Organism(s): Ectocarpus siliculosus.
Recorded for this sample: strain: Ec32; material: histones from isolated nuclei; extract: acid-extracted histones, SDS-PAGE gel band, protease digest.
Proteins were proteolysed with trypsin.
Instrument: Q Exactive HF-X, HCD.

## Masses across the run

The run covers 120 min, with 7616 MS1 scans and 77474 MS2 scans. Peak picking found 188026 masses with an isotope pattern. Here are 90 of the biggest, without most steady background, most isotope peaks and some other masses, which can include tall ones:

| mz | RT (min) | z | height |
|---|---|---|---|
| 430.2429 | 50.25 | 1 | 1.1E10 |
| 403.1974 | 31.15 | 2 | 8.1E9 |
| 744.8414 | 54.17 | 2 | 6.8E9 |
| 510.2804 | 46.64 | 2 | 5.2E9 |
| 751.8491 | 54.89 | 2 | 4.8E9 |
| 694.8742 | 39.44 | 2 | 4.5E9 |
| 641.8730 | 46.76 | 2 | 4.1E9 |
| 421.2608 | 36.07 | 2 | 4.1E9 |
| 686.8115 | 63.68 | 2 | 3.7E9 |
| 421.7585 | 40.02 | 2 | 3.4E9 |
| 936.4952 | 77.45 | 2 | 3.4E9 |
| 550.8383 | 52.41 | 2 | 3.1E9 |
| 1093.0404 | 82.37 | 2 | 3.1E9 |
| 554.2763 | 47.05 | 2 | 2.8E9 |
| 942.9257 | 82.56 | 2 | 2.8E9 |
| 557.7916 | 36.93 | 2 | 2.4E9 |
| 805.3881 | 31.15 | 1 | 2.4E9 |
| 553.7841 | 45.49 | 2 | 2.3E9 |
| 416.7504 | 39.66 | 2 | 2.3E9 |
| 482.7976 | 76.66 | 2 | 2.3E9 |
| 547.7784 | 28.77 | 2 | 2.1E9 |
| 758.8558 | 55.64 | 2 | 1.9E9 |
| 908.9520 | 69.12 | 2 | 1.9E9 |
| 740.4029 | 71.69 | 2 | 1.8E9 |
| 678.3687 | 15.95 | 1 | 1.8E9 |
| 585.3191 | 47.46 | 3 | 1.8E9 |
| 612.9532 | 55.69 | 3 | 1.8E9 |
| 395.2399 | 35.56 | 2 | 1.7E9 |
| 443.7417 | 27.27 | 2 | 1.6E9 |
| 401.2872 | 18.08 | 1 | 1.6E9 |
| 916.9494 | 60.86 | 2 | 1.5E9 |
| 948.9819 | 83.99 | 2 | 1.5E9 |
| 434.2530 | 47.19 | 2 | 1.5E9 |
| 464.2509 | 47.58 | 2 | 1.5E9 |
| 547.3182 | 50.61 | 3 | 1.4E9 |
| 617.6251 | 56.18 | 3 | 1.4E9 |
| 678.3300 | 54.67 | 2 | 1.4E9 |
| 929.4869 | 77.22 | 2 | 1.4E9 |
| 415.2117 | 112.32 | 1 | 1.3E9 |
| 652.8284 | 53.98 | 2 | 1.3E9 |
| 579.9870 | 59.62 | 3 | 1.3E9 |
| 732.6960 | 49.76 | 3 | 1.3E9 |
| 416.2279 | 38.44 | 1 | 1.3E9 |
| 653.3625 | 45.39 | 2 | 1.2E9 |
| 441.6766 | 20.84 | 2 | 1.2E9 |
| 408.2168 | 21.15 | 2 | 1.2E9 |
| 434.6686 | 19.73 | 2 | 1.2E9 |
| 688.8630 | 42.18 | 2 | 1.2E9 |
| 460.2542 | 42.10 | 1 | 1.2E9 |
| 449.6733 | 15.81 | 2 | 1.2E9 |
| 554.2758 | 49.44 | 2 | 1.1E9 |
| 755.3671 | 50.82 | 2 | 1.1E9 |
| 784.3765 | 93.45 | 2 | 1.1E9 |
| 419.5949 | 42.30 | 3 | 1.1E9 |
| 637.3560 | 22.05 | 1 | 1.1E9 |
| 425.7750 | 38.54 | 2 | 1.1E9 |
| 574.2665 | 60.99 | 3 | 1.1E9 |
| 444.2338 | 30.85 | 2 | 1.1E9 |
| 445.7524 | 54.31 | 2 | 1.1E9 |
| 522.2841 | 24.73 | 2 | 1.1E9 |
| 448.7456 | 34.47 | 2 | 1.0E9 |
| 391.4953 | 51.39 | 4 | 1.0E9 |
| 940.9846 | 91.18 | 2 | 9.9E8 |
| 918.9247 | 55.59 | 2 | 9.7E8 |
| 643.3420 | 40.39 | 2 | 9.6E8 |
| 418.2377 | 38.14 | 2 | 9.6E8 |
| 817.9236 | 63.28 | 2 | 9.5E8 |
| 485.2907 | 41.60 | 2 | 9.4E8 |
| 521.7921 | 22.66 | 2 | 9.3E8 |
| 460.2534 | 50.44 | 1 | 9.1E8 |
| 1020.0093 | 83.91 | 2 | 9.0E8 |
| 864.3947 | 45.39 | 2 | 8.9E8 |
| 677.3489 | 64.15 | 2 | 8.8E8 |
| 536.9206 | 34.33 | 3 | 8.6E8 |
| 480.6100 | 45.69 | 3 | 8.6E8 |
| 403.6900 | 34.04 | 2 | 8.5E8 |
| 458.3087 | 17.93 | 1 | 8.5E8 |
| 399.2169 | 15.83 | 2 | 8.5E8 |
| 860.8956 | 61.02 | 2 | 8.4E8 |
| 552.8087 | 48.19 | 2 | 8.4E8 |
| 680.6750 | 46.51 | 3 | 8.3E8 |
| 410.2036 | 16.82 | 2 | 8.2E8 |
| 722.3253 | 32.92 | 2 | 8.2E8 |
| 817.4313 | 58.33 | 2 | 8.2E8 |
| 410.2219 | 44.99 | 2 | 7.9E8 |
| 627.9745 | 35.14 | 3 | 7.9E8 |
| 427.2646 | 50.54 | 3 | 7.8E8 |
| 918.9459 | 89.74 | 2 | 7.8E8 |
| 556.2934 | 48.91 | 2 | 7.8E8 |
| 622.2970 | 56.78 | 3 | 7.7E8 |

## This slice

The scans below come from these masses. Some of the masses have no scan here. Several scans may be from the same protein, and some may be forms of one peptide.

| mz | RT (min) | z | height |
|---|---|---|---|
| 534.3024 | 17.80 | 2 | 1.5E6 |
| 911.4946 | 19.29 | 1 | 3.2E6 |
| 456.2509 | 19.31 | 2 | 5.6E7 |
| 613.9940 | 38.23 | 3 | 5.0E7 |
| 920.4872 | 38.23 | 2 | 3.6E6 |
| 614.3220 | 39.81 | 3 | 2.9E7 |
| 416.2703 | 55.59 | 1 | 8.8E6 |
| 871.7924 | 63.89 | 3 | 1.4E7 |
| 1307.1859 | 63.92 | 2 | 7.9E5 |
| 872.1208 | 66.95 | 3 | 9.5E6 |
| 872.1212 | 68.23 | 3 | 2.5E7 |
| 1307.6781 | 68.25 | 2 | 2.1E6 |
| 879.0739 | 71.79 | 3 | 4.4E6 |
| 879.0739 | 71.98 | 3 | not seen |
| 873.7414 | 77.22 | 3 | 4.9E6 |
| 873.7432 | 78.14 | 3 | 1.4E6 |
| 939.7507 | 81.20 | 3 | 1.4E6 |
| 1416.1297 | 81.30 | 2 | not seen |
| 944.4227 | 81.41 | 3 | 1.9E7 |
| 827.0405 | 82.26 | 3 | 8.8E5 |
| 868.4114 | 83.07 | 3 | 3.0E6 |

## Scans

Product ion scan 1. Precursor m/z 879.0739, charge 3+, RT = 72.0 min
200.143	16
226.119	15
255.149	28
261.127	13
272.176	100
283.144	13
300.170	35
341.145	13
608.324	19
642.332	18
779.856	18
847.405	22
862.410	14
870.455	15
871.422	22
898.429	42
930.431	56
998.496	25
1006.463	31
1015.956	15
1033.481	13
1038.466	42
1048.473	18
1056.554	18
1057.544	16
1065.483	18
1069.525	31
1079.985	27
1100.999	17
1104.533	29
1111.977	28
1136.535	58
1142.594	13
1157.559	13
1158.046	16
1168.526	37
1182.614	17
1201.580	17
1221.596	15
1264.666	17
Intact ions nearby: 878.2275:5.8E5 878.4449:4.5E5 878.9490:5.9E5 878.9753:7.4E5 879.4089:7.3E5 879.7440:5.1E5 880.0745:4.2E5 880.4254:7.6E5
What each peak is: 272.176 = a2, 300.170 = b2, 341.145 = internal EPN, 608.324 = y4, 898.429 = y14-CH4SO(2+), 930.431 = y14(2+), 1006.463 = y16-CH4SO(2+), 1038.466 = y16(2+), 1079.985 = y17-CH4SO(2+), 1111.977 = y17(2+), 1168.526 = y18(2+)
Top candidate: WILM[+15.9949]SEPNYM[+15.9949]STWQLDNYRR [0.90]
Protein: Carbonic anhydrase (Esi_0000_0144, D8LB10)

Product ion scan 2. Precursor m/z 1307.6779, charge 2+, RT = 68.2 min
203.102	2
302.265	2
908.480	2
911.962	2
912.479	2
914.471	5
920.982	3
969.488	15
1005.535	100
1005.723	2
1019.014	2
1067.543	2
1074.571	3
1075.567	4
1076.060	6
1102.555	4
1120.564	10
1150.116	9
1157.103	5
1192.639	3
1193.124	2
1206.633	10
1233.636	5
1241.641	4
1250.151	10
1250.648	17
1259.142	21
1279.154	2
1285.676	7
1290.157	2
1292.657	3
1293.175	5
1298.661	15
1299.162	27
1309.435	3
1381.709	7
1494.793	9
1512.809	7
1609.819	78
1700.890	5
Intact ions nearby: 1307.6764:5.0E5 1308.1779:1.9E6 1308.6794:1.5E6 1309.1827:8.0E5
What each peak is: 203.102 = y2, 914.471 = b9, 969.488 = b18(2+), 1005.535 = y9, 1019.014 = b19(2+), 1075.567 = b20(2+), 1076.060 = b20(2+) M+1, 1102.555 = y10-H2O, 1120.564 = y10, 1150.116 = y21(2+), 1157.103 = b21(2+), 1206.633 = b22(2+), 1233.636 = y11, 1241.641 = b23-NH3(2+), 1250.151 = b23(2+), 1250.648 = b23(2+) M+1, 1298.661 = parent-H2O(2+), 1299.162 = parent-NH3(2+), 1381.709 = b13, 1494.793 = b14, 1609.819 = b15, 1700.890 = y15
Top candidate: VSEVGATNRPIQELN[+0.9840]GRDVLYVSP [0.99]
Protein: Carbonic anhydrase (Esi_0000_0144, D8LB10)

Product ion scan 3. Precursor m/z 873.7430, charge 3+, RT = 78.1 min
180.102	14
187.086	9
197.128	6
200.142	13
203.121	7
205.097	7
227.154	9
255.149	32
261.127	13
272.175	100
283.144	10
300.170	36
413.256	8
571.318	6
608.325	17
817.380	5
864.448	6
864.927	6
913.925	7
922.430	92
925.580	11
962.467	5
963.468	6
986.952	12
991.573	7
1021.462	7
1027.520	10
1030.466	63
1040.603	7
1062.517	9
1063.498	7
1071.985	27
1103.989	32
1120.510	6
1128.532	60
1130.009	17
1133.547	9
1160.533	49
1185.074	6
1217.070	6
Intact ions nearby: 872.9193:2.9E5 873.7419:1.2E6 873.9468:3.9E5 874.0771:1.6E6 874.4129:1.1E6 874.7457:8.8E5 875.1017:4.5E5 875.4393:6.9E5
Relative to scan 1, the neutral mass is about 15.99 Da lighter. Shared peaks include that scan's b2 and y4. Moved by the same mass, divided by the ion's charge: scan 1's y14(2+) to 922.430, y16(2+) to 1030.466, y17(2+) to 1103.989, y18(2+) to 1160.533.
What each peak is: 261.127 = internal LM[+15.9949], 272.175 = a2, 300.170 = b2, 413.256 = b3, 608.325 = y4, 913.925 = y14-NH3(2+), 922.430 = y14(2+), 986.952 = y15(2+), 1021.462 = y16-H2O(2+), 1030.466 = y16(2+), 1071.985 = y17-CH4SO(2+), 1103.989 = y17(2+), 1128.532 = y18-CH4SO(2+), 1133.547 = y8-NH3, 1160.533 = y18(2+), 1185.074 = y19-CH4SO(2+), 1217.070 = y19(2+)
Top candidate: WILM[+15.9949]SEPNYMSTWQLDNYRR [0.90]
Protein: Carbonic anhydrase (Esi_0000_0144, D8LB10)

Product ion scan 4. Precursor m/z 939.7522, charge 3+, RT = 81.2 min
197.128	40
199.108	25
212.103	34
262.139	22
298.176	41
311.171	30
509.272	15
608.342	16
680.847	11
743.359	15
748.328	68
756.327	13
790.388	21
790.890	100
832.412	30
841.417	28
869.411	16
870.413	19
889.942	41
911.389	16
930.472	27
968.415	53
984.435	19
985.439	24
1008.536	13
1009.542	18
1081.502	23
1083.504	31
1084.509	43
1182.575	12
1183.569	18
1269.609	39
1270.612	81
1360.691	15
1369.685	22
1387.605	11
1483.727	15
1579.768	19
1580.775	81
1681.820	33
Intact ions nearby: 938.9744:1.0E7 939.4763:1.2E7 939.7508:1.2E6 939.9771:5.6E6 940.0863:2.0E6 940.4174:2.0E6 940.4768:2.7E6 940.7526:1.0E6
What each peak is: 212.103 = b3-H2O, 311.171 = b4-H2O, 743.359 = b8, 748.328 = y7, 911.389 = y8, 968.415 = y9, 1081.502 = y10, 1387.605 = b14
Top candidate: ATGVVGEEPYGPDDWYLGYPDC[+57.0215]AGTK [0.60]
Protein: Carbonic anhydrase (Esi_0000_0144, D8LB10), if the peptide is right

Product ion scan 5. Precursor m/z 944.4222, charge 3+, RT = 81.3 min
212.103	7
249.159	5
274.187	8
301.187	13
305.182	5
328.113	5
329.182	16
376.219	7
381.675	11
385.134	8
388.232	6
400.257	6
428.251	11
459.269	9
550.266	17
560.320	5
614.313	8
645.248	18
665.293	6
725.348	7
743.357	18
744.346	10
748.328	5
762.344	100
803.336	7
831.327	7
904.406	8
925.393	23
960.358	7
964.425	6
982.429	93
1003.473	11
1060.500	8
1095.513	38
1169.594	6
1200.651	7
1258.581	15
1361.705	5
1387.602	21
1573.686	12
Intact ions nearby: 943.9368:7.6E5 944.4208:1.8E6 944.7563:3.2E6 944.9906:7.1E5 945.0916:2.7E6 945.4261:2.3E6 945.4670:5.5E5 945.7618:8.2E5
What each peak is: 212.103 = b3-H2O, 301.187 = a4, 305.182 = y3, 328.113 = internal PDD, 329.182 = b4, 376.219 = y4, 381.675 = y7(2+), 385.134 = internal GPDD, 400.257 = a5, 428.251 = b5, 550.266 = y5, 614.313 = b7, 645.248 = internal PYGPDD, 665.293 = y6, 725.348 = b8-H2O, 743.357 = b8, 762.344 = y7, 964.425 = y9-H2O, 982.429 = y9, 1003.473 = b10, 1060.500 = b11, 1095.513 = y10, 1258.581 = y11, 1387.602 = b14, 1573.686 = b15
Top candidate: ATGVVGEEPYGPDDWYLGYPDC[+71.0371]AGTK [0.90]
Protein: Carbonic anhydrase (Esi_0000_0144, D8LB10)

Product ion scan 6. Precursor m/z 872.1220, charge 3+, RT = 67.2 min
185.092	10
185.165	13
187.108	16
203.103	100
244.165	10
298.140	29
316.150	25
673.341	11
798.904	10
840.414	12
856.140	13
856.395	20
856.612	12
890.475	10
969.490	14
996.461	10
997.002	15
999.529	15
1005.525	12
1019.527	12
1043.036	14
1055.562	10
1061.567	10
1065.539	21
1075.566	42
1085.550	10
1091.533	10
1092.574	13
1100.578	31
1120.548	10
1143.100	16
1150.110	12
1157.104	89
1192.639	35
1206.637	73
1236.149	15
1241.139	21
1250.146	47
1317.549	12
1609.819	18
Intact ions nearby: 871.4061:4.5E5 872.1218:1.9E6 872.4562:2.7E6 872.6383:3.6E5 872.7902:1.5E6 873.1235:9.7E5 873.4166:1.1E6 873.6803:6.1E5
The same neutral mass as scan 2, in a different charge state. Shared peaks include that scan's b20(2+), b21(2+), b22(2+), b23(2+), y2, y9, y10 and y21(2+).
What each peak is: 185.092 = y2-H2O, 187.108 = b2, 203.103 = y2, 298.140 = b3-H2O, 316.150 = b3, 673.341 = y12-NH3(2+), 969.490 = b18(2+), 1005.525 = y9, 1075.566 = b20(2+), 1100.578 = y20(2+), 1120.548 = y10, 1150.110 = y21(2+), 1157.104 = b21(2+), 1206.637 = b22(2+), 1241.139 = b23-H2O(2+), 1250.146 = b23(2+), 1609.819 = b15
Top candidate: VSEVGATNRPIQELN[+0.9840]GRDVLYVSP [0.85]
Protein: Carbonic anhydrase (Esi_0000_0144, D8LB10)

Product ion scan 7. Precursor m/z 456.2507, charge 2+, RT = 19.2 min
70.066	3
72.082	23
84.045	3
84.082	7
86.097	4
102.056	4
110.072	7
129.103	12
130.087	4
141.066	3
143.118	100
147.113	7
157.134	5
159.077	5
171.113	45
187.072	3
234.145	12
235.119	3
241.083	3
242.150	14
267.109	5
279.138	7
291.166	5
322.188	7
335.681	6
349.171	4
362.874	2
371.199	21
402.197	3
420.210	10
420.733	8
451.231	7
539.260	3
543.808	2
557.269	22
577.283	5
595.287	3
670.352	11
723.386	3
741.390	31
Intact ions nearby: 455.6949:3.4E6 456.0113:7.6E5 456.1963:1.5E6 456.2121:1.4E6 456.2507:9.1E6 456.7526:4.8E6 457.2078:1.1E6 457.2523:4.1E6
What each peak is: 72.082 = V immonium, 84.045 = E-H2O immonium, 84.082 = K-NH3 immonium, 86.097 = L/I immonium, 102.056 = E immonium, 110.072 = H immonium, 129.103 = y1-H2O, 130.087 = y1-NH3, 143.118 = a2, 147.113 = y1, 159.077 = internal EG-CO, 171.113 = b2, 187.072 = internal EG, 234.145 = y2, 242.150 = b3, 267.109 = internal HE, 279.138 = y5(2+), 291.166 = y3, 322.188 = internal ALH, 335.681 = y6(2+), 371.199 = y7(2+), 402.197 = y4-H2O, 420.210 = y4, 420.733 = y8(2+), 451.231 = internal ALHE, 539.260 = y5-H2O, 557.269 = y5, 670.352 = y6, 723.386 = y7-H2O, 741.390 = y7
Top candidate: AVALHEGSK [0.99]
Protein: Carbonic anhydrase (Esi_0000_0144, D8LB10)

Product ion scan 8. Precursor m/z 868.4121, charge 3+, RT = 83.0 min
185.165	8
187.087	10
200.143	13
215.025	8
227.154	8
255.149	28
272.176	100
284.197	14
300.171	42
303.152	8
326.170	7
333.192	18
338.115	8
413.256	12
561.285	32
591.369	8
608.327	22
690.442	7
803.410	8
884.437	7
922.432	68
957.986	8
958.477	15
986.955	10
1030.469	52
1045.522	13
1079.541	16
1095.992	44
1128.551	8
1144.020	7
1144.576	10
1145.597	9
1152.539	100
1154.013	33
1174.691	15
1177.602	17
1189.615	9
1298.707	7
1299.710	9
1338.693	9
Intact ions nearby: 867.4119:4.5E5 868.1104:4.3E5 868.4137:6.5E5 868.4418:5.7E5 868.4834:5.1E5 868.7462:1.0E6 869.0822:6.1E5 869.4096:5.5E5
Relative to scan 3, the neutral mass is about 15.99 Da lighter. Recurring here: that scan's b2, b3, y4, y14(2+), y15(2+) and y16(2+). Moved by the same mass, divided by the ion's charge: scan 3's y17(2+) to 1095.992, y18(2+) to 1152.539.
What each peak is: 272.176 = a2, 300.171 = b2, 413.256 = b3, 608.327 = y4, 922.432 = y14(2+), 986.955 = y15(2+), 1030.469 = y16(2+), 1095.992 = y17(2+), 1144.020 = y18-NH3(2+), 1152.539 = y18(2+)
Top candidate: WILMSEPNYMSTWQLDNYRR [0.90]
Protein: Carbonic anhydrase (Esi_0000_0144, D8LB10)
Likely also present: GLILGHVELLEPMWK (2+, m/z 867.98): 284.197 = b3, 333.192 = y2, 561.285 = y4, 803.410 = y6, 1174.691 = b11, 1338.693 = y11

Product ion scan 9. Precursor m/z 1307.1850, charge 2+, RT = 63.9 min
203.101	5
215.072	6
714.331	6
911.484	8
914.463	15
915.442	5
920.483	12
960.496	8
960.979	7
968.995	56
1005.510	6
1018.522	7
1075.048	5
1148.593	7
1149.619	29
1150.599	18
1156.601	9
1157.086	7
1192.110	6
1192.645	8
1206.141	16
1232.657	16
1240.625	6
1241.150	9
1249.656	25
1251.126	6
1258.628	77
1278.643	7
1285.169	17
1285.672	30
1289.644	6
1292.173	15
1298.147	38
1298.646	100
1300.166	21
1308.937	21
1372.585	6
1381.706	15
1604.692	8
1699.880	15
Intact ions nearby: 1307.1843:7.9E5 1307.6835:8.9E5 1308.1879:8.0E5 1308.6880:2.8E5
Relative to scan 2, this peptide measures about 0.99 Da lighter. Recurring here: that scan's b9, b13 and y2. Shifted by that mass, divided by the ion's charge: that scan's b18(2+) to 968.995, b19(2+) to 1018.522, b21(2+) to 1156.601, b22(2+) to 1206.141, b23(2+) to 1249.656.
What each peak is: 203.101 = y2, 911.484 = b17(2+), 914.463 = b9, 960.496 = b18-NH3(2+), 968.995 = b18(2+), 1018.522 = b19(2+), 1149.619 = y21(2+), 1156.601 = b21(2+), 1206.141 = b22(2+), 1232.657 = y11, 1240.625 = b23-H2O(2+), 1241.150 = b23-NH3(2+), 1249.656 = b23(2+), 1381.706 = b13, 1699.880 = y15
Top candidate: VSEVGATNRPIQELNGRDVLYVSP [0.90]
Protein: Carbonic anhydrase (Esi_0000_0144, D8LB10)

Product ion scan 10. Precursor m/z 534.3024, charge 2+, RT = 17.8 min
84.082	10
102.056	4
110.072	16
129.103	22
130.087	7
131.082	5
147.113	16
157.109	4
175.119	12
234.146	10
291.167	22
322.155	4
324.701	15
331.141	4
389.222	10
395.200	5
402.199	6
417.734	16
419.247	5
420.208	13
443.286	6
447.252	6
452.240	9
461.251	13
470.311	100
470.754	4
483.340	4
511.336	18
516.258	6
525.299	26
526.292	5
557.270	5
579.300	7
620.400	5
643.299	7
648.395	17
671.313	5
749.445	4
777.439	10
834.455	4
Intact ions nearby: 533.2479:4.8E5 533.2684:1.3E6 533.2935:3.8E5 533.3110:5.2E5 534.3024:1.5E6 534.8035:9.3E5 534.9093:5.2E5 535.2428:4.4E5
Relative to scan 7, this peptide measures about 156.10 Da heavier. The peaks in common include scan 7's y1, y2, y3, y4 and y5.
What each peak is: 84.082 = K-NH3 immonium, 102.056 = E immonium, 110.072 = H immonium, 129.103 = y1-H2O, 130.087 = y1-NH3, 147.113 = y1, 234.146 = y2, 291.167 = y3, 324.701 = b6(2+), 389.222 = b7(2+), 402.199 = y4-H2O, 417.734 = b8(2+), 420.208 = y4, 447.252 = y9-H2O(2+), 452.240 = b9-H2O(2+), 461.251 = b9(2+), 483.340 = a5, 511.336 = b5, 525.299 = parent-H2O(2+), 557.270 = y5, 620.400 = a6, 648.395 = b6, 749.445 = a7, 777.439 = b7, 834.455 = b8
Top candidate: RAVALHEGSK [0.99]
Protein: Carbonic anhydrase (Esi_0000_0144, D8LB10)

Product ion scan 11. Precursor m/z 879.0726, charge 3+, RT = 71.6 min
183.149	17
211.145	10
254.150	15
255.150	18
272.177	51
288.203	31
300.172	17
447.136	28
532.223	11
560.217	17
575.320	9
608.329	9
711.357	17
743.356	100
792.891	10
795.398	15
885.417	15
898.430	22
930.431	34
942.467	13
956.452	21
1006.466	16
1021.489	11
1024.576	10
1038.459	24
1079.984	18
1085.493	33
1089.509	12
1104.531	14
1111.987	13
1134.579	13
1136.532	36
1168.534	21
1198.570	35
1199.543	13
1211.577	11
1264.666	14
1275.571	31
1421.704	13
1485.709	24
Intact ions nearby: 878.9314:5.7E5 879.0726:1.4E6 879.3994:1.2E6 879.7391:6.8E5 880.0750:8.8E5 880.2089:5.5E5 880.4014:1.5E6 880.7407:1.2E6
Same precursor as scan 1 and at about the same time. The peaks in common include scan 1's b2, y4, y14(2+), y16(2+), y17(2+) and y18(2+).
What each peak is: 272.177 = a2, 300.172 = b2, 608.329 = y4, 711.357 = y11-CH4SO(2+), 743.356 = y11(2+), 898.430 = y14-CH4SO(2+), 930.431 = y14(2+), 1006.466 = y16-CH4SO(2+), 1038.459 = y16(2+), 1079.984 = y17-CH4SO(2+), 1111.987 = y17(2+), 1136.532 = y18-CH4SO(2+), 1168.534 = y18(2+), 1421.704 = y11-CH4SO, 1485.709 = y11
Top candidate: WILM[+15.9949]SEPNYM[+15.9949]STWQLDNYRR [0.90]
Protein: Carbonic anhydrase (Esi_0000_0144, D8LB10)
Likely also present: ATVPLGEM[+15.9949]FGYATDLR (2+, m/z 878.93): 288.203 = y2, 575.320 = y5, 795.398 = y7, 942.467 = y8, 1089.509 = y9, 1275.571 = y11

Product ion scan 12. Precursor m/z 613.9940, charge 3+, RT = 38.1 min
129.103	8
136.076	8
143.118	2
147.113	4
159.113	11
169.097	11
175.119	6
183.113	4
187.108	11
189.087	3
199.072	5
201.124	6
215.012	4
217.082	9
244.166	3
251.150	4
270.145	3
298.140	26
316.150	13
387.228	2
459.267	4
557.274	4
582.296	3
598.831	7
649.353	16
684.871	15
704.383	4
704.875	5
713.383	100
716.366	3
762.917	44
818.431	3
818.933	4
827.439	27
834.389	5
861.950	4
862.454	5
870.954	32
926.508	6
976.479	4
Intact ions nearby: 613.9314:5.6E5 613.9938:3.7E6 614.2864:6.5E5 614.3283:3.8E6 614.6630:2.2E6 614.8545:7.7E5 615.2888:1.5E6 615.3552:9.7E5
Compared with scan 6, this peptide measures about 774.38 Da lighter. The peaks in common include that scan's b2 and b3. Moved by the same mass, divided by the ion's charge: that scan's y20(2+) to 713.383 (y13(2+) here), y21(2+) to 762.917 (y14(2+) here).
What each peak is: 159.113 = a2, 169.097 = b2-H2O, 175.119 = y1, 187.108 = b2, 189.087 = internal SE-CO, 199.072 = internal SE-H2O, 217.082 = internal SE, 298.140 = b3-H2O, 316.150 = b3, 459.267 = y4, 598.831 = y10(2+), 649.353 = y11(2+), 684.871 = y12(2+), 704.383 = y13-H2O(2+), 704.875 = y13-NH3(2+), 713.383 = y13(2+), 716.366 = y6, 762.917 = y14(2+), 818.431 = y15-H2O(2+), 818.933 = y15-H2O(2+) M+1, 827.439 = y15(2+), 861.950 = y16-H2O(2+), 862.454 = y16-H2O(2+) M+1, 870.954 = y16(2+), 926.508 = y8
Top candidate: VSEVGATNRPIQELNGR [0.99]
Protein: Carbonic anhydrase (Esi_0000_0144, D8LB10)

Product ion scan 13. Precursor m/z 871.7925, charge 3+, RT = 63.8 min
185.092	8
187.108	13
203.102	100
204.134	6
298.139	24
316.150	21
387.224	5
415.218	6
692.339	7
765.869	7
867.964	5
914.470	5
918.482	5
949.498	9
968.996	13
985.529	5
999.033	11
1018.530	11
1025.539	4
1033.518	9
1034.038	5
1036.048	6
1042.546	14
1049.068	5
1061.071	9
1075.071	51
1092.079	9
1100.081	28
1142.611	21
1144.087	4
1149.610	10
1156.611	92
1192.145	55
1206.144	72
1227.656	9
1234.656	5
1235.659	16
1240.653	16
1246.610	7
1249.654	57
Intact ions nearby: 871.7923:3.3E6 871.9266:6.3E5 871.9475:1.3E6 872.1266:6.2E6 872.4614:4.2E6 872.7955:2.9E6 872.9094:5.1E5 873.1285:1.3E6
Same neutral mass as scan 9, in a different charge state and at about the same time. Shared peaks include scan 9's b9, b18(2+), b19(2+), b21(2+), b22(2+), b23(2+), y2 and y21(2+).
What each peak is: 185.092 = y2-H2O, 187.108 = b2, 203.102 = y2, 298.139 = b3-H2O, 316.150 = b3, 387.224 = a4, 415.218 = b4, 914.470 = b9, 968.996 = b18(2+), 985.529 = y17(2+), 1018.530 = b19(2+), 1036.048 = y18(2+), 1075.071 = b20(2+), 1100.081 = y20(2+), 1149.610 = y21(2+), 1156.611 = b21(2+), 1206.144 = b22(2+), 1234.656 = b12-H2O, 1240.653 = b23-H2O(2+), 1249.654 = b23(2+)
Top candidate: VSEVGATNRPIQELNGRDVLYVSP [0.99]
Protein: Carbonic anhydrase (Esi_0000_0144, D8LB10)

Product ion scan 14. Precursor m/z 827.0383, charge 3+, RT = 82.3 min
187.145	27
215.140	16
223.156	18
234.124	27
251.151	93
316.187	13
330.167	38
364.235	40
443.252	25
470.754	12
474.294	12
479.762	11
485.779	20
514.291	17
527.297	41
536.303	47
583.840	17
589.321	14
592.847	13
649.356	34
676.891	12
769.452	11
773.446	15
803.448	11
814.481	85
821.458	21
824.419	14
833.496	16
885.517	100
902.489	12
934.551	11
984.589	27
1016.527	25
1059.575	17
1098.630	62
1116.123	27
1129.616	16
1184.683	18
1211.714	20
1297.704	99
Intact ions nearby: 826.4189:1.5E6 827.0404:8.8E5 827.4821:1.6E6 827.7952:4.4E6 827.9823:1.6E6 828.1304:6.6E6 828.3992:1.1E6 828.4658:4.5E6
What each peak is: no assignments
Top candidate: WILM[+15.9949]SEPNYM[+15.9949]STWQLDNYR [0.20]; or QQWSREAEEEAEERAFAEQR [0.05]
Protein: Carbonic anhydrase (Esi_0000_0144, D8LB10), if the peptide is right
Likely also present: TIDLLNVAPATSVALR (2+, m/z 827.48): 215.140 = b2, 330.167 = b3, 443.252 = b4, 814.481 = y8, 885.517 = y9, 984.589 = y10, 1098.630 = y11, 1211.714 = y12

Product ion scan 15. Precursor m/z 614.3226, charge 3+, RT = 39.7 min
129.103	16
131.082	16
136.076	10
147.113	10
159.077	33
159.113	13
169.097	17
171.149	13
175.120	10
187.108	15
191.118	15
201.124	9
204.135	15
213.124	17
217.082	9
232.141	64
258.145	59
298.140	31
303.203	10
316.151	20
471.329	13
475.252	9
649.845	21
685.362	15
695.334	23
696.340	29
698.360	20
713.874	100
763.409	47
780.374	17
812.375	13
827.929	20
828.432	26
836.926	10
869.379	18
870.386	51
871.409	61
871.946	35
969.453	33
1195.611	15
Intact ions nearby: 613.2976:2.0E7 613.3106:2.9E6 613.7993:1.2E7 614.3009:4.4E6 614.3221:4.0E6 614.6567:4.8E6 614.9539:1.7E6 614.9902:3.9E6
Compared with scan 12, this peptide measures about 0.99 Da heavier. Recurring here: scan 12's b2, b3 and y1. Moved by the same mass, divided by the ion's charge: that scan's y11(2+) to 649.845, y12(2+) to 685.362, y13(2+) to 713.874, y14(2+) to 763.409, y15(2+) to 827.929.
What each peak is: 159.113 = a2, 169.097 = b2-H2O, 175.120 = y1, 187.108 = b2, 232.141 = y2, 298.140 = b3-H2O, 316.151 = b3, 649.845 = y11(2+), 685.362 = y12(2+), 713.874 = y13(2+), 763.409 = y14(2+), 827.929 = y15(2+), 828.432 = y15(2+) M+1
Top candidate: VSEVGATNRPIQELN[+0.9840]GR [0.75]; or VSEVGATN[+0.9840]RPIQELNGR [0.10]
Protein: Carbonic anhydrase (Esi_0000_0144, D8LB10)

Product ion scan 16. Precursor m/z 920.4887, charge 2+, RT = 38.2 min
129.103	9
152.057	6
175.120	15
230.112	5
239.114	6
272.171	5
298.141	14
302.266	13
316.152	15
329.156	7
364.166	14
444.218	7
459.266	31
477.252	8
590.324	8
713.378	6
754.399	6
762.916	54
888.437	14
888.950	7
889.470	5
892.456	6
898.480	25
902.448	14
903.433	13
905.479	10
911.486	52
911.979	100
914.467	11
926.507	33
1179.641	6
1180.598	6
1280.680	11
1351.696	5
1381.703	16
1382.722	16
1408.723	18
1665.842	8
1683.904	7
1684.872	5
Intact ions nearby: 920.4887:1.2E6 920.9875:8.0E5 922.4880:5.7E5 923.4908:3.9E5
Same neutral mass as scan 12, at another charge and at about the same time. Recurring here: scan 12's b3, y1, y4, y8, y13(2+) and y14(2+).
What each peak is: 175.120 = y1, 230.112 = internal GAT, 298.141 = b3-H2O, 316.152 = b3, 329.156 = y3-NH3, 459.266 = y4, 590.324 = y10-NH3(2+), 713.378 = y13(2+), 754.399 = y14-NH3(2+), 762.916 = y14(2+), 911.486 = parent-H2O(2+), 911.979 = parent-NH3(2+), 914.467 = b9, 926.507 = y8, 1179.641 = y10-NH3, 1280.680 = y11-NH3, 1351.696 = y12-NH3, 1381.703 = b13, 1408.723 = y13-NH3, 1665.842 = b16
Top candidate: VSEVGATNRPIQELNGR [0.90]
Protein: Carbonic anhydrase (Esi_0000_0144, D8LB10)

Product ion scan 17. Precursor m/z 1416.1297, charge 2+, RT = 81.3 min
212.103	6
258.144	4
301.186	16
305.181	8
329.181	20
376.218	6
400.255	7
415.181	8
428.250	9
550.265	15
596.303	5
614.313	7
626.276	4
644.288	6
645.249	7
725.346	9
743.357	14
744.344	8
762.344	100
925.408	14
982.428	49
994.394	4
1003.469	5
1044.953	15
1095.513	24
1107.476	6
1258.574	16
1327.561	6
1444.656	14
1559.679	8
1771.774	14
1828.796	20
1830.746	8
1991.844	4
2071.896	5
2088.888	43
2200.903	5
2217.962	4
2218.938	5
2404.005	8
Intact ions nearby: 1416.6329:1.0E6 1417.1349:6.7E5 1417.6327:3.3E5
Same neutral mass as scan 5, at another charge and at about the same time. Shared peaks include scan 5's b10, y3, y4, y5, y7, y9, y10 and y11.
What each peak is: 212.103 = b3-H2O, 258.144 = internal TGV, 301.186 = a4, 305.181 = y3, 329.181 = b4, 376.218 = y4, 400.255 = a5, 415.181 = internal VGEE, 428.250 = b5, 550.265 = y5, 596.303 = b7-H2O, 614.313 = b7, 645.249 = internal PYGPDD, 725.346 = b8-H2O, 743.357 = b8, 762.344 = y7, 925.408 = y8, 982.428 = y9, 1003.469 = b10, 1044.953 = y18(2+), 1095.513 = y10, 1258.574 = y11, 1444.656 = y12, 1559.679 = y13, 1771.774 = y15, 1828.796 = y16, 1991.844 = y17, 2088.888 = y18, 2200.903 = y19-NH3, 2404.005 = y21
Top candidate: ATGVVGEEPYGPDDWYLGYPDC[+71.0371]AGTK [0.90]
Protein: Carbonic anhydrase (Esi_0000_0144, D8LB10)

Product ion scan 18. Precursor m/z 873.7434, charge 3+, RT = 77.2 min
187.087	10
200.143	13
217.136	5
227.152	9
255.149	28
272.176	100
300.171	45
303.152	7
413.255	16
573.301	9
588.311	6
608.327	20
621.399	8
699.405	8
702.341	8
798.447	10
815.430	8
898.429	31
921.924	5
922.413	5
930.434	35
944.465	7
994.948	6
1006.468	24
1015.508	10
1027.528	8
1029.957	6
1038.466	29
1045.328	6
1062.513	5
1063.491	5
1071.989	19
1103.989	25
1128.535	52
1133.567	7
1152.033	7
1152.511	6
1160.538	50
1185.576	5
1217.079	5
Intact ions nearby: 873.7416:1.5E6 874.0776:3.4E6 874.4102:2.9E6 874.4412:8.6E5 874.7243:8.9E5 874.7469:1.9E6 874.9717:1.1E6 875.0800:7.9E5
Same precursor as scan 3. A modification may sit on another residue here, which would move the fragments between the two sites. The peaks in common include that scan's b2, b3, y4, y17(2+), y18(2+) and y19(2+).
What each peak is: 272.176 = a2, 300.171 = b2, 413.255 = b3, 608.327 = y4, 898.429 = y14-CH4SO(2+), 921.924 = y14-NH3(2+), 930.434 = y14(2+), 994.948 = y15(2+), 1006.468 = y16-CH4SO(2+), 1029.957 = y16-NH3(2+), 1038.466 = y16(2+), 1071.989 = y17-CH4SO(2+), 1103.989 = y17(2+), 1128.535 = y18-CH4SO(2+), 1160.538 = y18(2+), 1217.079 = y19(2+)
Top candidate: WILMSEPNYM[+15.9949]STWQLDNYRR [0.90]
Protein: Carbonic anhydrase (Esi_0000_0144, D8LB10)

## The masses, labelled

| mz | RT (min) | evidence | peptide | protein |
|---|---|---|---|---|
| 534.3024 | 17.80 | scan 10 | RAVALHEGSK | Carbonic anhydrase (D8LB10) |
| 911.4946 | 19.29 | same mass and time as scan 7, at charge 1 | AVALHEGSK | Carbonic anhydrase (D8LB10) |
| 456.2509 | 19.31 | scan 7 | AVALHEGSK | Carbonic anhydrase (D8LB10) |
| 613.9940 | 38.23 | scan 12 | VSEVGATNRPIQELNGR | Carbonic anhydrase (D8LB10) |
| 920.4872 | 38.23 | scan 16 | VSEVGATNRPIQELNGR | Carbonic anhydrase (D8LB10) |
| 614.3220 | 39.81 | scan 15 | VSEVGATNRPIQELN[+0.9840]GR (site uncertain) | Carbonic anhydrase (D8LB10) |
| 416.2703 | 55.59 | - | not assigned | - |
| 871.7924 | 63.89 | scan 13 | VSEVGATNRPIQELNGRDVLYVSP | Carbonic anhydrase (D8LB10) |
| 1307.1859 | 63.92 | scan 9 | VSEVGATNRPIQELNGRDVLYVSP | Carbonic anhydrase (D8LB10) |
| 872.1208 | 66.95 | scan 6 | VSEVGATNRPIQELN[+0.9840]GRDVLYVSP | Carbonic anhydrase (D8LB10) |
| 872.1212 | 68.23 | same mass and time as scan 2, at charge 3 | VSEVGATNRPIQELN[+0.9840]GRDVLYVSP | Carbonic anhydrase (D8LB10) |
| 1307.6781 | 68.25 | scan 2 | VSEVGATNRPIQELN[+0.9840]GRDVLYVSP | Carbonic anhydrase (D8LB10) |
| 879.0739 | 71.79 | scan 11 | WILM[+15.9949]SEPNYM[+15.9949]STWQLDNYRR | Carbonic anhydrase (D8LB10) |
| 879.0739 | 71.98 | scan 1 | WILM[+15.9949]SEPNYM[+15.9949]STWQLDNYRR | Carbonic anhydrase (D8LB10) |
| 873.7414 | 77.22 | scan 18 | WILMSEPNYM[+15.9949]STWQLDNYRR | Carbonic anhydrase (D8LB10) |
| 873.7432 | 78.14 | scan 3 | WILM[+15.9949]SEPNYMSTWQLDNYRR | Carbonic anhydrase (D8LB10) |
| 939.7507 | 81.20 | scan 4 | ATGVVGEEPYGPDDWYLGYPDC[+57.0215]AGTK (uncertain) | Carbonic anhydrase (D8LB10), if the peptide is right |
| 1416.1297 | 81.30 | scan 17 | ATGVVGEEPYGPDDWYLGYPDC[+71.0371]AGTK | Carbonic anhydrase (D8LB10) |
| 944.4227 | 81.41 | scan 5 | ATGVVGEEPYGPDDWYLGYPDC[+71.0371]AGTK | Carbonic anhydrase (D8LB10) |
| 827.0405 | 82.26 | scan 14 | WILM[+15.9949]SEPNYM[+15.9949]STWQLDNYR (only a guess) | Carbonic anhydrase (D8LB10), if the peptide is right |
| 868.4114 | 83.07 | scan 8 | WILMSEPNYMSTWQLDNYRR | Carbonic anhydrase (D8LB10) |

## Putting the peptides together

- Scans 1, 2, 3, 5, 6, 7, 8, 9, 10, 11, 12, 13, 15, 16, 17 and 18: 6 peptides of Carbonic anhydrase (Esi_0000_0144, D8LB10). These scans cover residues 51-76 and 243-295 of its 295 residues. Scans 4 and 14 may belong here too.